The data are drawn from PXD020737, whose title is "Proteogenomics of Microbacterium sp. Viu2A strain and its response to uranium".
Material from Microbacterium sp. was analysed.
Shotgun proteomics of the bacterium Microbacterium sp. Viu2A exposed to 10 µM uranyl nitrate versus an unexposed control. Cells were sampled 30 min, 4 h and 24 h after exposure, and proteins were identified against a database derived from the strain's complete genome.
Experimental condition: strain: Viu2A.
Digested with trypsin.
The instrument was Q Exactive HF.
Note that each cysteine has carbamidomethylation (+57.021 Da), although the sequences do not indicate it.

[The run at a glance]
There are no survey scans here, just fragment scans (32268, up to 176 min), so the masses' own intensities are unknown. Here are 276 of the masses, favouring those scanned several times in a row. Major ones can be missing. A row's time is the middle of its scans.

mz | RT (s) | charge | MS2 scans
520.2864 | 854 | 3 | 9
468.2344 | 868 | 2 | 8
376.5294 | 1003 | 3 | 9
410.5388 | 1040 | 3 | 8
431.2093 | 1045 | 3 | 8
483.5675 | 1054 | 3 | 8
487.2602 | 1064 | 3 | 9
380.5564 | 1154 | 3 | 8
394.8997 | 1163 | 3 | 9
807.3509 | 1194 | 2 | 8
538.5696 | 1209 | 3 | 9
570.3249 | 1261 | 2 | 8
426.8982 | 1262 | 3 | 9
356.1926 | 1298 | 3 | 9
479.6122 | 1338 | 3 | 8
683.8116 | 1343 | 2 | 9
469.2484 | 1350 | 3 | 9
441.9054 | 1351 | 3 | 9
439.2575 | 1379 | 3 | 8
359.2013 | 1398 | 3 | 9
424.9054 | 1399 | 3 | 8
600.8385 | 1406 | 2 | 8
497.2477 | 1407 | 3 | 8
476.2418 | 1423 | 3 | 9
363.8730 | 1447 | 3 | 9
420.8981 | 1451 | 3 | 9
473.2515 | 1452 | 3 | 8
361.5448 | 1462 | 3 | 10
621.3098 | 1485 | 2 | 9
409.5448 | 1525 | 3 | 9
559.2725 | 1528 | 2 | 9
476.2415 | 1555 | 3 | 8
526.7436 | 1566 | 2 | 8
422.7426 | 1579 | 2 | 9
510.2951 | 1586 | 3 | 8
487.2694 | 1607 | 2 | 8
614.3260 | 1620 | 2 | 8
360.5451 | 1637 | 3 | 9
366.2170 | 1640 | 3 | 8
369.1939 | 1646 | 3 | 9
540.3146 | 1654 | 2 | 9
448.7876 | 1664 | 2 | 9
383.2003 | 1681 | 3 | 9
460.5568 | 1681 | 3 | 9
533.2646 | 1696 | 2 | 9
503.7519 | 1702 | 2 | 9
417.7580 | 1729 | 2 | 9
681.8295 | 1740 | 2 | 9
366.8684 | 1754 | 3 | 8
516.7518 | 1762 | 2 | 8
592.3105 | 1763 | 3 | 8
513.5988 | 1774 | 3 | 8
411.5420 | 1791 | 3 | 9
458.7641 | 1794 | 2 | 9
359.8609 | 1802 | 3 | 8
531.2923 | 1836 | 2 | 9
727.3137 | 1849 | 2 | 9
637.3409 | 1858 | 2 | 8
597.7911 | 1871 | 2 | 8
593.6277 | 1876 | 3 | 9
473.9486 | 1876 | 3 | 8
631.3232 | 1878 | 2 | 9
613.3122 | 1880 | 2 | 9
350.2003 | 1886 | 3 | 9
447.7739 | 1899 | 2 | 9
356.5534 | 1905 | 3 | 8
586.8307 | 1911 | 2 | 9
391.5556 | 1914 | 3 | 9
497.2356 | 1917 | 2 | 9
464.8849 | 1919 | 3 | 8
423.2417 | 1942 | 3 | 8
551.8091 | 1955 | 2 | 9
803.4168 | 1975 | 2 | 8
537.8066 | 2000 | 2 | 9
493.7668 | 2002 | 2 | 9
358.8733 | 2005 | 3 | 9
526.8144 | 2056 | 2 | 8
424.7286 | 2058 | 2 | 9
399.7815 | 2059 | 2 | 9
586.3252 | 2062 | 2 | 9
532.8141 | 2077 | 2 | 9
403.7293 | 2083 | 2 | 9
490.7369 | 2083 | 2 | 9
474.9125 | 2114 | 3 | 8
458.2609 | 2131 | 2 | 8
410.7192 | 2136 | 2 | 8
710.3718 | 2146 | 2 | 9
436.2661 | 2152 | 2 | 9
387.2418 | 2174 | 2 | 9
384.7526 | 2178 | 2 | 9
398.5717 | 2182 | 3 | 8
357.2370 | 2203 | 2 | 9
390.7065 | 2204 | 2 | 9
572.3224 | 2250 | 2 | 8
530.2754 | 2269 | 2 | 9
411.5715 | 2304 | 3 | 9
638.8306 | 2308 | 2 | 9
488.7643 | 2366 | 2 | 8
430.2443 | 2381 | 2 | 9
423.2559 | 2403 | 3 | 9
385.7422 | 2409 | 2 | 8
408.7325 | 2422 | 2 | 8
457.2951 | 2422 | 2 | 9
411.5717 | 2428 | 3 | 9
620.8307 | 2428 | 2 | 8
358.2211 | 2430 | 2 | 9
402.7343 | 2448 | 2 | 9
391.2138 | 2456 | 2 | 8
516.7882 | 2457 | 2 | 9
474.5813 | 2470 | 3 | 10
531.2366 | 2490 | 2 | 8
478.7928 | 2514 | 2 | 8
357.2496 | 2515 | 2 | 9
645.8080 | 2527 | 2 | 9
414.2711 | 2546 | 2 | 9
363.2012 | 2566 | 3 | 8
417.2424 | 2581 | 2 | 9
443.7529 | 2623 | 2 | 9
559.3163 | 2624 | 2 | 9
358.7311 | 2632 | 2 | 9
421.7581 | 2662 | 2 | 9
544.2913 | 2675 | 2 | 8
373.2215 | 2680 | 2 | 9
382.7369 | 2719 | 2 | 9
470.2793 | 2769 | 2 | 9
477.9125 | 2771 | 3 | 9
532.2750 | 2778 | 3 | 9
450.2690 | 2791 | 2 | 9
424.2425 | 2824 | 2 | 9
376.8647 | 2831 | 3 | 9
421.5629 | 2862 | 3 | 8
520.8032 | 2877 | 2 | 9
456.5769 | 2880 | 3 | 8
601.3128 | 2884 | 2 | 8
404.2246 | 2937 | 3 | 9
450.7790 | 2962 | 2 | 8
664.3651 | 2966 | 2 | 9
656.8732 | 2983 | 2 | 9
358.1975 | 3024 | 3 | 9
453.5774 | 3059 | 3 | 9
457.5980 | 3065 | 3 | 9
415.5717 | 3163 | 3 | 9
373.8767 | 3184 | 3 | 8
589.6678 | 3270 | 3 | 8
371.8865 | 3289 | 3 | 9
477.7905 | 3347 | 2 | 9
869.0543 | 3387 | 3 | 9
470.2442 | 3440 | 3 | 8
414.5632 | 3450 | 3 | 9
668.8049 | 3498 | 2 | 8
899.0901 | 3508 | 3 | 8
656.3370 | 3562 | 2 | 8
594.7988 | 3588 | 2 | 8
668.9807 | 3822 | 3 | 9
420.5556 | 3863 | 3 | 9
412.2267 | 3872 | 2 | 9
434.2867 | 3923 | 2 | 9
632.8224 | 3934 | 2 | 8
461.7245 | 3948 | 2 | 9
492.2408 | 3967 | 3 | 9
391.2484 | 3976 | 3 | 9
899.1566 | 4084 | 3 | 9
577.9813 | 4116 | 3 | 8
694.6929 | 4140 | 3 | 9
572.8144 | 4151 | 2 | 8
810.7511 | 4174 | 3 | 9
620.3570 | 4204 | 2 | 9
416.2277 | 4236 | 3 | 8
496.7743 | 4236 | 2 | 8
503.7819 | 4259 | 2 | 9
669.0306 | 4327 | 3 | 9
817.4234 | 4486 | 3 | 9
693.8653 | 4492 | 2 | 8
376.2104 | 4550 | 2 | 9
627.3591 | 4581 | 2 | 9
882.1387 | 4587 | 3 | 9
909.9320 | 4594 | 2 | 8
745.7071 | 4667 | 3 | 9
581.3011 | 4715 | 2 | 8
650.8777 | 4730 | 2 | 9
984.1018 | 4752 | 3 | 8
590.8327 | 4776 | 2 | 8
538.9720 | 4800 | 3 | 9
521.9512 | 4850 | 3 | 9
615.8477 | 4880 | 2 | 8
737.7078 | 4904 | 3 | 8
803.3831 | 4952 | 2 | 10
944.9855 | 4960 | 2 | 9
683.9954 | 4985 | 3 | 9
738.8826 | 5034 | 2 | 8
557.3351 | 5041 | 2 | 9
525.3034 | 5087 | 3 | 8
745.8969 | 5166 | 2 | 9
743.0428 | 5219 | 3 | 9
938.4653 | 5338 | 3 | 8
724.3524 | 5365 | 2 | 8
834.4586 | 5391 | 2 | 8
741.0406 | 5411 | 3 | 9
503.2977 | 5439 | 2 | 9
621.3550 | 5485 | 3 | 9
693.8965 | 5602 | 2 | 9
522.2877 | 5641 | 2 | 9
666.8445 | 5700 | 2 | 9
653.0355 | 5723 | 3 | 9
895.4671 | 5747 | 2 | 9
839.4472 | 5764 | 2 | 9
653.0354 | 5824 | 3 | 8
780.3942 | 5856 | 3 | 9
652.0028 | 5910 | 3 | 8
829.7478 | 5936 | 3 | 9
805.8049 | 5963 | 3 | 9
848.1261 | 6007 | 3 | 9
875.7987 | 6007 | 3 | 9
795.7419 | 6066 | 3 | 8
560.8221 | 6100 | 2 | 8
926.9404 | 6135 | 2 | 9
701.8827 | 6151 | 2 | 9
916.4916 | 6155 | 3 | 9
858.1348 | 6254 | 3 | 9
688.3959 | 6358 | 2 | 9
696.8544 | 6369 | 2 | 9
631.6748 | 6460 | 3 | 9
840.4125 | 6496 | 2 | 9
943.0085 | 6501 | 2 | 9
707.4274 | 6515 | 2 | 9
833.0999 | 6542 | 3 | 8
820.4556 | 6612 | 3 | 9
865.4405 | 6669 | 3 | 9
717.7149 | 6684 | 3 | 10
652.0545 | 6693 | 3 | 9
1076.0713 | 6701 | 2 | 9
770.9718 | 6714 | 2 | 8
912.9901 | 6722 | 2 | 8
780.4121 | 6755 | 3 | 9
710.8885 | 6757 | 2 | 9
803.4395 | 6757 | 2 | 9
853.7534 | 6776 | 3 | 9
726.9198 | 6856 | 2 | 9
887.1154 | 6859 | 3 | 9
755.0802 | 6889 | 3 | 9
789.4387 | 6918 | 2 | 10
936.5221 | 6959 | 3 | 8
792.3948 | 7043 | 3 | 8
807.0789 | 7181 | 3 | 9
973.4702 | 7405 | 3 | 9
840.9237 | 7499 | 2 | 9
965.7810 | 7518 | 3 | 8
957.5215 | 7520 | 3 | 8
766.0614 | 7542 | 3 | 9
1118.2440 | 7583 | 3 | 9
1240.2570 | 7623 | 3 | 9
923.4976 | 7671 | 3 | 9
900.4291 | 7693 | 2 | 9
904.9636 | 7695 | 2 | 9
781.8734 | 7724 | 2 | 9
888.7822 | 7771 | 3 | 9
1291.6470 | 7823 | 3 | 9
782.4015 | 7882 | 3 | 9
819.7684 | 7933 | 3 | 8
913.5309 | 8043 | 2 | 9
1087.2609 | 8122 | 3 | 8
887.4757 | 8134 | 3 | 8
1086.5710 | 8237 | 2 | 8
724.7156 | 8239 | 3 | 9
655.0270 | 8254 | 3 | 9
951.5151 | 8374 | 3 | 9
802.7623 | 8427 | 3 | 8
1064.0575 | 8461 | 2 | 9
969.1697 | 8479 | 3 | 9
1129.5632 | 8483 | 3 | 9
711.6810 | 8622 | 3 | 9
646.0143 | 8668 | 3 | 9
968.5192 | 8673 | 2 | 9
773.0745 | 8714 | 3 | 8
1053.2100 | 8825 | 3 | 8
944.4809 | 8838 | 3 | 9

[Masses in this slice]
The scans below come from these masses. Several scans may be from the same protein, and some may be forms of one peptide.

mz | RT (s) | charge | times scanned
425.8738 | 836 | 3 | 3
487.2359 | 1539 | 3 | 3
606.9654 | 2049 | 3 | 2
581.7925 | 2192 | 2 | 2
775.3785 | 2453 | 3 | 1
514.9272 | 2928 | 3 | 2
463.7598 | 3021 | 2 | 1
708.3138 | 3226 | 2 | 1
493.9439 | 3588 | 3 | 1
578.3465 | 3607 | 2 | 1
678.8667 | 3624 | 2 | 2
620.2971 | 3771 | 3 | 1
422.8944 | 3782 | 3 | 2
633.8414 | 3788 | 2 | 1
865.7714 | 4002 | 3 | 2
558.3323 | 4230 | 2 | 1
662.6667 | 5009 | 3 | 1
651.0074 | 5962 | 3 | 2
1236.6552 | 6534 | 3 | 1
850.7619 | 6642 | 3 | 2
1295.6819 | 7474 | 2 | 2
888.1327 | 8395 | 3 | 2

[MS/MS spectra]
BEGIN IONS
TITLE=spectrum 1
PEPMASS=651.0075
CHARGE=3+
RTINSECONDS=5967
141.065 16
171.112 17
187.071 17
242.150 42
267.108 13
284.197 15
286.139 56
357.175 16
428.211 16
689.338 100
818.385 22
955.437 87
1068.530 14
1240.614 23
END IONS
Candidate sequences:
1) ADVAAVIAATLHEPCTVGR [99%]
Protein: SDR family oxidoreductase (PWF71_07030, A0AAJ6ASY0, Microbacterium maritypicum)
Annotated peaks: 689.338 [y6], 955.437 [y8], 286.139 [b3], 242.150 [internal VAA], 1240.614 [y11], 818.385 [y7], 171.112 [internal VA], 187.071 [b2], 357.175 [b4], 428.211 [b5], 284.197 [internal AVI], 1068.530 [y9], 267.108 [internal HE]

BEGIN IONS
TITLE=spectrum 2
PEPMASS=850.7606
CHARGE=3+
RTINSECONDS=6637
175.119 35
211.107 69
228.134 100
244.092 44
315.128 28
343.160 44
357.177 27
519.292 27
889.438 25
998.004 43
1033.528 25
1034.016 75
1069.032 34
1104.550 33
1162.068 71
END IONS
Candidate sequences:
1) VQDAAAGADIELTRPEWYELFR [90%]
Protein: Aldo/keto reductase (MLI01_06410, A0A4Y4B2A8, Microbacterium maritypicum)
Annotated peaks: 228.134 [b2], 1162.068 [y20^2+], 211.107 [b2-17], 343.160 [b3], 244.092 [internal QD], 998.004 [y16^2+], 175.119 [y1], 1069.032 [y18^2+], 1104.550 [y19^2+], 315.128 [internal QDA], 357.177 [internal GADI], 1033.528 [y17^2+]

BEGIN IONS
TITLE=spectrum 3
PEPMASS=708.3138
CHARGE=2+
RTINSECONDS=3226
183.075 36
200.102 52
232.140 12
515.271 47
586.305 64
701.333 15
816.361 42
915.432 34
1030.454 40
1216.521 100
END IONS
Candidate sequences:
1) AQGEDVDDAPWGR [99%]
Protein: NAD(P)/FAD-dependent oxidoreductase (F6W70_16345, A0AAD3ZX27, Microbacterium maritypicum)
Annotated peaks: 1216.521 [y11], 586.305 [y5], 200.102 [b2], 515.271 [y4], 816.361 [y7], 1030.454 [y9], 183.075 [b2-17], 915.432 [y8], 701.333 [y6], 232.140 [y2]

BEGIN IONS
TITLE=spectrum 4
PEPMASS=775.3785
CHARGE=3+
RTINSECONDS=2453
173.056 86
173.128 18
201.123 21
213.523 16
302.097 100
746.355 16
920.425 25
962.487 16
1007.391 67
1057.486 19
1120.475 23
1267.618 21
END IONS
Candidate sequences:
1) GDEVTGVIRNPEHSSDVEAGGAK [90%]
Protein: SDR family oxidoreductase (PWF71_07030, A0AAJ6ASY0, Microbacterium maritypicum)
Annotated peaks: 302.097 [b3], 173.056 [b2], 920.425 [y10], 201.123 [y2-17], 1267.618 [b12], 1057.486 [y11], 746.355 [y8], 962.487 [y19^2+]

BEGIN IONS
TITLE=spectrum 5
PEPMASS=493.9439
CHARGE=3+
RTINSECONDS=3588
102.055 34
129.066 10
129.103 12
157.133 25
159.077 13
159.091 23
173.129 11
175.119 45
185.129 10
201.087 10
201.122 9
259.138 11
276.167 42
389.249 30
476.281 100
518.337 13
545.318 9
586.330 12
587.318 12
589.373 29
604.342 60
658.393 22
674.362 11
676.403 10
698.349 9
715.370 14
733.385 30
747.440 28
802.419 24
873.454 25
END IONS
Candidate sequences:
1) KYILASAEQSLTR [95%]
Protein: L-glyceraldehyde 3-phosphate reductase (mgrA, A0ACD4B2X3, Microbacterium maritypicum)
Annotated peaks: 476.281 [y4], 604.342 [y5], 175.119 [y1], 276.167 [y2], 102.055 [immonium E], 389.249 [y3], 733.385 [y6], 589.373 [b5], 747.440 [b7], 157.133 [internal LA-28], 658.393 [b6-18], 715.370 [y6-18], 518.337 [b4], 159.077 [internal AS], 586.330 [y5-18], 587.318 [y5-17], 259.138 [y2-17], 173.129 [internal SL-28], 676.403 [b6], 201.087 [internal AE], 185.129 [internal LA], 201.122 [internal SL]

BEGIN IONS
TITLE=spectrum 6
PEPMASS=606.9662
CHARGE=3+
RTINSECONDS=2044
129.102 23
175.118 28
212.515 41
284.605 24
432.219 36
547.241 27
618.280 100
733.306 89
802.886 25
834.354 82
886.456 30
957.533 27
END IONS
Candidate sequences:
1) ITGEREVTVTDADGAER [99%]
Protein: NAD(P)/FAD-dependent oxidoreductase (F6W70_16345, A0AAD3ZX27, Microbacterium maritypicum)
Annotated peaks: 618.280 [y6], 733.306 [y7], 834.354 [y8], 432.219 [y4], 886.456 [b8], 175.118 [y1], 547.241 [y5], 802.886 [y15^2+]

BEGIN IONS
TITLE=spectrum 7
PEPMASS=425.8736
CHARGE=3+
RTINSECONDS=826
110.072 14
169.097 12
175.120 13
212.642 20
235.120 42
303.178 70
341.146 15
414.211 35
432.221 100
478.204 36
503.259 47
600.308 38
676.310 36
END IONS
Candidate sequences:
1) TPHPQDPAEGAR [90%]
Protein: Uncharacterized protein (F6W70_01750, A0A4Y4B9H1, Microbacterium maritypicum)
Annotated peaks: 432.221 [y4], 303.178 [y3], 503.259 [y5], 235.120 [internal PH], 600.308 [y6], 478.204 [internal HPQD], 676.310 [b6], 414.211 [y4-18], 341.146 [internal PQD], 110.072 [immonium H], 175.120 [y1], 169.097 [internal PA]

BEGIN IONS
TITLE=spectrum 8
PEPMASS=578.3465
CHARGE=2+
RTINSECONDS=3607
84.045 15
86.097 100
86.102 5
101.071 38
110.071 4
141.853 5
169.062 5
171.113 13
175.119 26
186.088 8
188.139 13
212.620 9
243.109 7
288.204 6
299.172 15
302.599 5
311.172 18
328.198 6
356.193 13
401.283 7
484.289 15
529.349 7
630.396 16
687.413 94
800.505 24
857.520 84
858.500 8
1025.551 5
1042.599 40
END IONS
Candidate sequences:
1) IGQGLGTQIIR [99%]
Protein: histidine kinase (F6W70_06040, A0AAD3X433, Microbacterium maritypicum)
Annotated peaks: 86.097 [immonium L/I], 687.413 [y6], 857.520 [y8], 1042.599 [y10], 101.071 [immonium Q], 175.119 [y1], 800.505 [y7], 630.396 [y5], 299.172 [b3], 84.045 [immonium Q-17], 484.289 [y9-18^2+], 171.113 [b2], 356.193 [b4], 186.088 [internal GQ], 401.283 [y3], 243.109 [internal GQG], 529.349 [y4], 328.198 [a4], 288.204 [y2]

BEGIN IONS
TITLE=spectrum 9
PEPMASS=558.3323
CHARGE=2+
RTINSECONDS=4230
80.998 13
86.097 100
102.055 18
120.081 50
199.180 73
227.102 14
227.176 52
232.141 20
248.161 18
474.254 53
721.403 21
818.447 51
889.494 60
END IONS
Candidate sequences:
1) IIAPNSFVVR [90%]
Protein: DUF2662 domain-containing protein (F6W70_16695, A0AAD3X210, Microbacterium maritypicum)
Annotated peaks: 86.097 [immonium L/I], 199.180 [a2], 889.494 [y8], 227.176 [b2], 818.447 [y7], 120.081 [immonium F], 721.403 [y6]

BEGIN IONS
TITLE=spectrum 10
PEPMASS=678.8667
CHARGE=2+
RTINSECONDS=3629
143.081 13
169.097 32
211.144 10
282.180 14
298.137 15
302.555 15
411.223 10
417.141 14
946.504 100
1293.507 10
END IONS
Candidate sequences:
1) LPAEPGGQIYGVR [90%]
Protein: GNAT family N-acetyltransferase (F6W70_03395, A0AAD3X4U7, Microbacterium maritypicum)
Annotated peaks: 946.504 [y9], 169.097 [internal PA], 282.180 [b3], 211.144 [b2], 411.223 [b4]

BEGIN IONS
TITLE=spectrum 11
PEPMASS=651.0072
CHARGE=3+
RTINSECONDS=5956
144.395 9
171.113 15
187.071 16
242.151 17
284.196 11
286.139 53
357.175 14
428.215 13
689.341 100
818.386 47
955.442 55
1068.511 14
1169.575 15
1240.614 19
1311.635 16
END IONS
Same precursor as scan 1 and at about the same time. The peaks in common include that scan's b3, b4, b5, y6, y7, y8, y9 and y11.
Candidate sequences:
1) ADVAAVIAATLHEPCTVGR [99%]
Protein: SDR family oxidoreductase (PWF71_07030, A0AAJ6ASY0, Microbacterium maritypicum)
Annotated peaks: 689.341 [y6], 955.442 [y8], 286.139 [b3], 818.386 [y7], 1240.614 [y11], 242.151 [internal VAA], 187.071 [b2], 1311.635 [y12], 1169.575 [y10], 171.113 [internal VA], 1068.511 [y9], 357.175 [b4], 428.215 [b5], 284.196 [internal AVI]

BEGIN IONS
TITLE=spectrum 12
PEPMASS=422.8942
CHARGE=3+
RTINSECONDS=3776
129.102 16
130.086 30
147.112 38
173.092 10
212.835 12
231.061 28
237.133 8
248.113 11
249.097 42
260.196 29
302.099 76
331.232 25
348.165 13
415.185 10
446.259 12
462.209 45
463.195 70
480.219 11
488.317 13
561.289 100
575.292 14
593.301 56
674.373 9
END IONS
Candidate sequences:
1) QHVDLIDDALK [99%]
Protein: Ribosome recycling factor (frr, A0ACD4B1T8, Microbacterium maritypicum)
Annotated peaks: 561.289 [y5], 302.099 [internal DDA], 463.195 [b4-17], 593.301 [b5], 462.209 [b4-18], 249.097 [b2-17], 147.112 [y1], 130.086 [y1-17], 260.196 [y2], 231.061 [internal DD], 331.232 [y3], 129.102 [y1-18], 575.292 [b5-18], 348.165 [b3-17], 446.259 [y4], 248.113 [b2-18], 480.219 [b4], 674.373 [y6], 237.133 [internal HV]

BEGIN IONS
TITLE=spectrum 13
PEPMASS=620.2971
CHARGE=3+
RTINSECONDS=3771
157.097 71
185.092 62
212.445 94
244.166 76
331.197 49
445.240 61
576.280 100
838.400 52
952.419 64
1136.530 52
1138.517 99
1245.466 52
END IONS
Candidate sequences:
1) SPNSVHVSVDNFMNSPK [99%]
Protein: PTS system mannitol-specific EIICB component (mtlA, A0A4Y4B3I4, Microbacterium maritypicum)
Annotated peaks: 576.280 [y5], 1138.517 [y10], 244.166 [y2], 157.097 [a2], 952.419 [y8], 185.092 [b2], 445.240 [y4], 1136.530 [b11], 331.197 [y3]

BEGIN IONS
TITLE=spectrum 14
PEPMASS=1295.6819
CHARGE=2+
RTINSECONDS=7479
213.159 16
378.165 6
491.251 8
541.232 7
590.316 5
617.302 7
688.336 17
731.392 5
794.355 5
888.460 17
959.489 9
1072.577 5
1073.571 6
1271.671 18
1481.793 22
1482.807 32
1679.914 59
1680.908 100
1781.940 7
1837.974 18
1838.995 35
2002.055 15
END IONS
Candidate sequences:
1) VLVDYYGTPTPIAQLASLANQEAR [90%]
Protein: Ribosome recycling factor (frr, A0ACD4B1T8, Microbacterium maritypicum)
Annotated peaks: 1680.908 [y16 M+1], 1679.914 [y16], 1482.807 [y14 M+1], 1481.793 [y14], 1271.671 [y12], 1837.974 [y18], 888.460 [y8], 688.336 [y6], 213.159 [b2], 959.489 [y9], 491.251 [internal LVDY], 617.302 [y5], 541.232 [internal VDYY], 1073.571 [y10 M+1], 378.165 [internal VDY], 590.316 [b5], 1072.577 [y10]

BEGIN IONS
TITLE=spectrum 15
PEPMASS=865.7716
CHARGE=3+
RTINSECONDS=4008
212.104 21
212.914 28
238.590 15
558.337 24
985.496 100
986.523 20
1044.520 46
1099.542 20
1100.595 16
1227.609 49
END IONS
Candidate sequences:
1) AIEQAIRDM[Oxidation]PNLGANPTNDGNLVR [60%]
Protein: Ribosome recycling factor (frr, A0ACD4B1T8, Microbacterium maritypicum), if the peptide is right
Annotated peaks: 985.496 [y9], 1227.609 [y12], 1044.520 [b9], 558.337 [y5], 212.104 [internal PN], 1099.542 [y10]

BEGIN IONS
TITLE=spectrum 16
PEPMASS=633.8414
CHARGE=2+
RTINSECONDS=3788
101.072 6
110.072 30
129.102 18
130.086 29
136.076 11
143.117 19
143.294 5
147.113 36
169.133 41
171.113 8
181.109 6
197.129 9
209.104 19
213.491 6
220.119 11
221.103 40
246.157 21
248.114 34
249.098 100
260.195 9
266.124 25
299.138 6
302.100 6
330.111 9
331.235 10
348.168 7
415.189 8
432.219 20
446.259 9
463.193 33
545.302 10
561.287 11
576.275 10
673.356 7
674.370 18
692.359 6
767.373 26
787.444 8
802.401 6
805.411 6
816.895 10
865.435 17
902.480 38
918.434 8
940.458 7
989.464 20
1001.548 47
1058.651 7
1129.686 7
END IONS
The same neutral mass as scan 12, at another charge and at about the same time. Recurring here: scan 12's y1, y2, y3, y4, y5 and y6.
Candidate sequences:
1) QHVDLIDDALK [99%]
Protein: Ribosome recycling factor (frr, A0ACD4B1T8, Microbacterium maritypicum)
Annotated peaks: 249.098 [b2-17], 1001.548 [y9], 902.480 [y8], 147.113 [y1], 248.114 [b2-18], 463.193 [b4-17], 110.072 [immonium H], 130.086 [y1-17], 266.124 [b2], 989.464 [b9-18], 129.102 [y1-18], 674.370 [y6], 561.287 [y5], 331.235 [y3], 576.275 [b5-17], 446.259 [y4], 260.195 [y2], 918.434 [b8-18], 348.168 [b3-17], 101.072 [a1]

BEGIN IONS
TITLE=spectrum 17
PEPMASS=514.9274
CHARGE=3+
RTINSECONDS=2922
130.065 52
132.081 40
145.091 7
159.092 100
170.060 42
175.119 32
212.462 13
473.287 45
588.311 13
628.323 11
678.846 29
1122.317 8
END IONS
Candidate sequences:
1) WTGERPDLDAVQR [90%]
Protein: DUF1684 domain-containing protein (PWF71_17405, A0AAJ5VB95, Microbacterium maritypicum)
Annotated peaks: 159.092 [immonium W], 473.287 [y4], 175.119 [y1], 678.846 [y12^2+], 588.311 [y5], 628.323 [y11^2+]

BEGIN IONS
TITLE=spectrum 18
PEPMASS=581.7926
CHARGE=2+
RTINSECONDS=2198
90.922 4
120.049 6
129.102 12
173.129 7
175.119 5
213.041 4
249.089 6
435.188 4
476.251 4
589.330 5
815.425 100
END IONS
Candidate sequences:
1) VTM[Oxidation]PELTAER [90%]
Protein: Ribosome recycling factor (frr, A0ACD4B1T8, Microbacterium maritypicum)
Annotated peaks: 815.425 [y7], 173.129 [a2], 249.089 [internal TM[Oxidation]], 589.330 [y5], 175.119 [y1], 476.251 [y4]

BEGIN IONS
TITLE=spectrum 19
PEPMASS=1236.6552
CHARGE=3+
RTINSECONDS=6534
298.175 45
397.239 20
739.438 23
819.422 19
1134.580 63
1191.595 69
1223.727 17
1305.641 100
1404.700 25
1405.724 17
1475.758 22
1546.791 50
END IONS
Candidate sequences:
1) TPVVASALIGASRPEQLDENIAAVNGPAFTTEELAR [90%]
Protein: L-glyceraldehyde 3-phosphate reductase (mgrA, A0ACD4B2X3, Microbacterium maritypicum)
Annotated peaks: 1305.641 [y12], 1191.595 [y11], 1134.580 [y10], 1546.791 [y15], 298.175 [b3], 1404.700 [y13], 739.438 [b8], 1475.758 [y14], 397.239 [b4], 819.422 [y7], 1223.727 [b13]

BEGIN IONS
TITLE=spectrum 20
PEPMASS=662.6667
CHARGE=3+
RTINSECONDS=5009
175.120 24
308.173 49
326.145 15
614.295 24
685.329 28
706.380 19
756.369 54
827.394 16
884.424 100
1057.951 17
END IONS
Candidate sequences:
1) GLHLGIDPNNAGAAAFYER [90%]
Protein: GNAT family N-acetyltransferase (F6W70_03395, A0AAD3X4U7, Microbacterium maritypicum)
Annotated peaks: 884.424 [y8], 756.369 [y6], 308.173 [b3], 685.329 [y5], 614.295 [y4], 175.120 [y1], 706.380 [b7], 827.394 [y7], 326.145 [internal PNN]

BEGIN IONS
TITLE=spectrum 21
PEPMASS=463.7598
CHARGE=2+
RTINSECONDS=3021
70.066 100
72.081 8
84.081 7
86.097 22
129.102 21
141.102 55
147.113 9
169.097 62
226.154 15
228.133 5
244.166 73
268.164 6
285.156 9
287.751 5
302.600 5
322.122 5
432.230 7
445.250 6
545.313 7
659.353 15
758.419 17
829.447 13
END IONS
Candidate sequences:
1) PAVNLGMPK [99%]
Protein: Flavodoxin-dependent (E)-4-hydroxy-3-methylbut-2-enyl-diphosphate synthase (ispG, A0ACD4B218, Microbacterium maritypicum)
Annotated peaks: 70.066 [immonium P], 244.166 [y2], 169.097 [b2], 141.102 [a2], 86.097 [immonium L/I], 129.102 [y1-18], 758.419 [y7], 226.154 [y2-18], 659.353 [y6], 829.447 [y8], 285.156 [internal AVN], 147.113 [y1], 72.081 [immonium V], 84.081 [immonium K-17], 432.230 [y4], 545.313 [y5], 268.164 [b3], 228.133 [internal NL]

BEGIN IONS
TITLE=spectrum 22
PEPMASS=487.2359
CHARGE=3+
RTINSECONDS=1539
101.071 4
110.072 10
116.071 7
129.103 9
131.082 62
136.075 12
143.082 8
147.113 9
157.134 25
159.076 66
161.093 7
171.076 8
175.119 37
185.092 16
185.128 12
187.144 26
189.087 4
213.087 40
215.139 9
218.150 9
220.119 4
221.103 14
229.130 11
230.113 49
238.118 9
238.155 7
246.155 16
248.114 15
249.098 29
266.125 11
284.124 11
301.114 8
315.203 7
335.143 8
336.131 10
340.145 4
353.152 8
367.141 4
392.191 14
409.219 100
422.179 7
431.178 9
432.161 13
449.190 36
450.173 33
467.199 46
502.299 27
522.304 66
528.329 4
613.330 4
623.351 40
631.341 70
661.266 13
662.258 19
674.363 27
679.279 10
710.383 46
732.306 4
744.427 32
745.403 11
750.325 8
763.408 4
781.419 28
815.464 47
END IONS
Candidate sequences:
1) QHSNPDASTIYAR [99%]
Protein: Htaa domain-containing protein (F6W70_11720, A0AAD3X0I5, Microbacterium maritypicum)
Annotated peaks: 409.219 [y3], 522.304 [y4], 710.383 [y6], 467.199 [b4], 623.351 [y5], 213.087 [internal PD], 175.119 [y1], 449.190 [b4-18], 450.173 [b4-17], 249.098 [b2-17], 781.419 [y7], 187.144 [internal TI-28], 662.258 [b6-17], 246.155 [y2], 185.092 [internal PD-28], 248.114 [b2-18], 392.191 [y3-17], 661.266 [b6-18], 136.075 [immonium Y], 229.130 [y2-17], 266.125 [b2], 284.124 [internal PDA], 679.279 [b6], 110.072 [immonium H], 336.131 [b3-17], 215.139 [internal TI], 171.076 [internal ST-18], 335.143 [b3-18], 161.093 [internal ST-28], 189.087 [internal ST], 340.145 [b6^2+], 101.071 [a1], 732.306 [b7-18], 763.408 [y7-18]
Likely interfering peptide: SAAIEGNIAK/2 at m/z 487.27, with 147.113 [y1], 159.076 [b2], 218.150 [y2], 230.113 [b3], 502.299 [y5], 631.341 [y6], 744.427 [y7], 815.464 [y8]

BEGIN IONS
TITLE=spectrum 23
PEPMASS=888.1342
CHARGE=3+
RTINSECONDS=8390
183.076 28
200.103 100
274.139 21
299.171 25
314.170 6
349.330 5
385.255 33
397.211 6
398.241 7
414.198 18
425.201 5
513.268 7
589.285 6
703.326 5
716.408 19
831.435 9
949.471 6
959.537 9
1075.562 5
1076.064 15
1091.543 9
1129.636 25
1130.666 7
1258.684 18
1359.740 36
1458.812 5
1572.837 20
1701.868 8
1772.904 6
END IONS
Candidate sequences:
1) AQVDVYTLAENVTEGLKDMTVPLR [99%]
Protein: Flavodoxin-dependent (E)-4-hydroxy-3-methylbut-2-enyl-diphosphate synthase (ispG, A0ACD4B218, Microbacterium maritypicum)
Annotated peaks: 200.103 [b2], 1359.740 [y12], 385.255 [y3], 183.076 [b2-17], 299.171 [b3], 1129.636 [y10], 1572.837 [y14], 716.408 [y6], 1258.684 [y11], 414.198 [b4], 831.435 [y7], 959.537 [y8], 1701.868 [y15], 513.268 [b5], 314.170 [internal VDV], 1772.904 [y16], 1458.812 [y13], 1075.562 [y19^2+]

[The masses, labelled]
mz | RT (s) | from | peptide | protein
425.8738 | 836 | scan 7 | TPHPQDPAEGAR | Uncharacterized protein (A0A4Y4B9H1)
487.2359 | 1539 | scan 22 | QHSNPDASTIYAR | Htaa domain-containing protein (A0AAD3X0I5)
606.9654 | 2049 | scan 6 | ITGEREVTVTDADGAER | NAD(P)/FAD-dependent oxidoreductase (A0AAD3ZX27)
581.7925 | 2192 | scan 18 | VTM[Oxidation]PELTAER | frr
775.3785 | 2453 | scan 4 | GDEVTGVIRNPEHSSDVEAGGAK | SDR family oxidoreductase (A0AAJ6ASY0)
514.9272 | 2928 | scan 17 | WTGERPDLDAVQR | DUF1684 domain-containing protein (A0AAJ5VB95)
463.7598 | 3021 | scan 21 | PAVNLGMPK | ispG
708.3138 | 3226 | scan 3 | AQGEDVDDAPWGR | NAD(P)/FAD-dependent oxidoreductase (A0AAD3ZX27)
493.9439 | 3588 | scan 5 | KYILASAEQSLTR | mgrA
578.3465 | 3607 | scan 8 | IGQGLGTQIIR | histidine kinase (A0AAD3X433)
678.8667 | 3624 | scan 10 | LPAEPGGQIYGVR | GNAT family N-acetyltransferase (A0AAD3X4U7)
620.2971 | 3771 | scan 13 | SPNSVHVSVDNFMNSPK | mtlA
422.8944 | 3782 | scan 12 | QHVDLIDDALK | frr
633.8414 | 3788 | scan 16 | QHVDLIDDALK | frr
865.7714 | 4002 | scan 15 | AIEQAIRDM[Oxidation]PNLGANPTNDGNLVR (uncertain) | frr, if the peptide is right
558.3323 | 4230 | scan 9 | IIAPNSFVVR | DUF2662 domain-containing protein (A0AAD3X210)
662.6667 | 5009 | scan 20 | GLHLGIDPNNAGAAAFYER | GNAT family N-acetyltransferase (A0AAD3X4U7)
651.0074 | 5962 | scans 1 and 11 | ADVAAVIAATLHEPCTVGR | SDR family oxidoreductase (A0AAJ6ASY0)
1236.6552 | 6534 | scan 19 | TPVVASALIGASRPEQLDENIAAVNGPAFTTEELAR | mgrA
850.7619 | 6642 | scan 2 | VQDAAAGADIELTRPEWYELFR | Aldo/keto reductase (A0A4Y4B2A8)
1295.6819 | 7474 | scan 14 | VLVDYYGTPTPIAQLASLANQEAR | frr
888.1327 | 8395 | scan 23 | AQVDVYTLAENVTEGLKDMTVPLR | ispG

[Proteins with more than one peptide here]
- Scans 1, 4 and 11: 2 peptides of SDR family oxidoreductase (PWF71_07030, A0AAJ6ASY0, Microbacterium maritypicum). These scans cover residues 25-47 and 179-197 of its 218 residues.
- Scans 3 and 6: 2 peptides of NAD(P)/FAD-dependent oxidoreductase (F6W70_16345, A0AAD3ZX27, Microbacterium maritypicum). These scans cover residues 121-137 and 338-350 of its 478 residues.
- Scans 5 and 19: 2 peptides of L-glyceraldehyde 3-phosphate reductase (mgrA, A0ACD4B2X3, Microbacterium maritypicum). These scans cover residues 129-141 and 301-336 of its 355 residues.
- Scans 10 and 20: 2 peptides of GNAT family N-acetyltransferase (F6W70_03395, A0AAD3X4U7, Microbacterium maritypicum). These scans cover residues 161-179 and 185-197 of its 200 residues.
- Scans 12, 14, 16 and 18: 3 peptides of Ribosome recycling factor (frr, A0ACD4B1T8, Microbacterium maritypicum). These scans cover residues 40-63, 101-110 and 165-175 of its 184 residues. Scan 15 may belong here too.
- Scans 21 and 23: 2 peptides of Flavodoxin-dependent (E)-4-hydroxy-3-methylbut-2-enyl-diphosphate synthase (ispG, A0ACD4B218, Microbacterium maritypicum). These scans cover residues 2-10 and 286-309 of its 383 residues.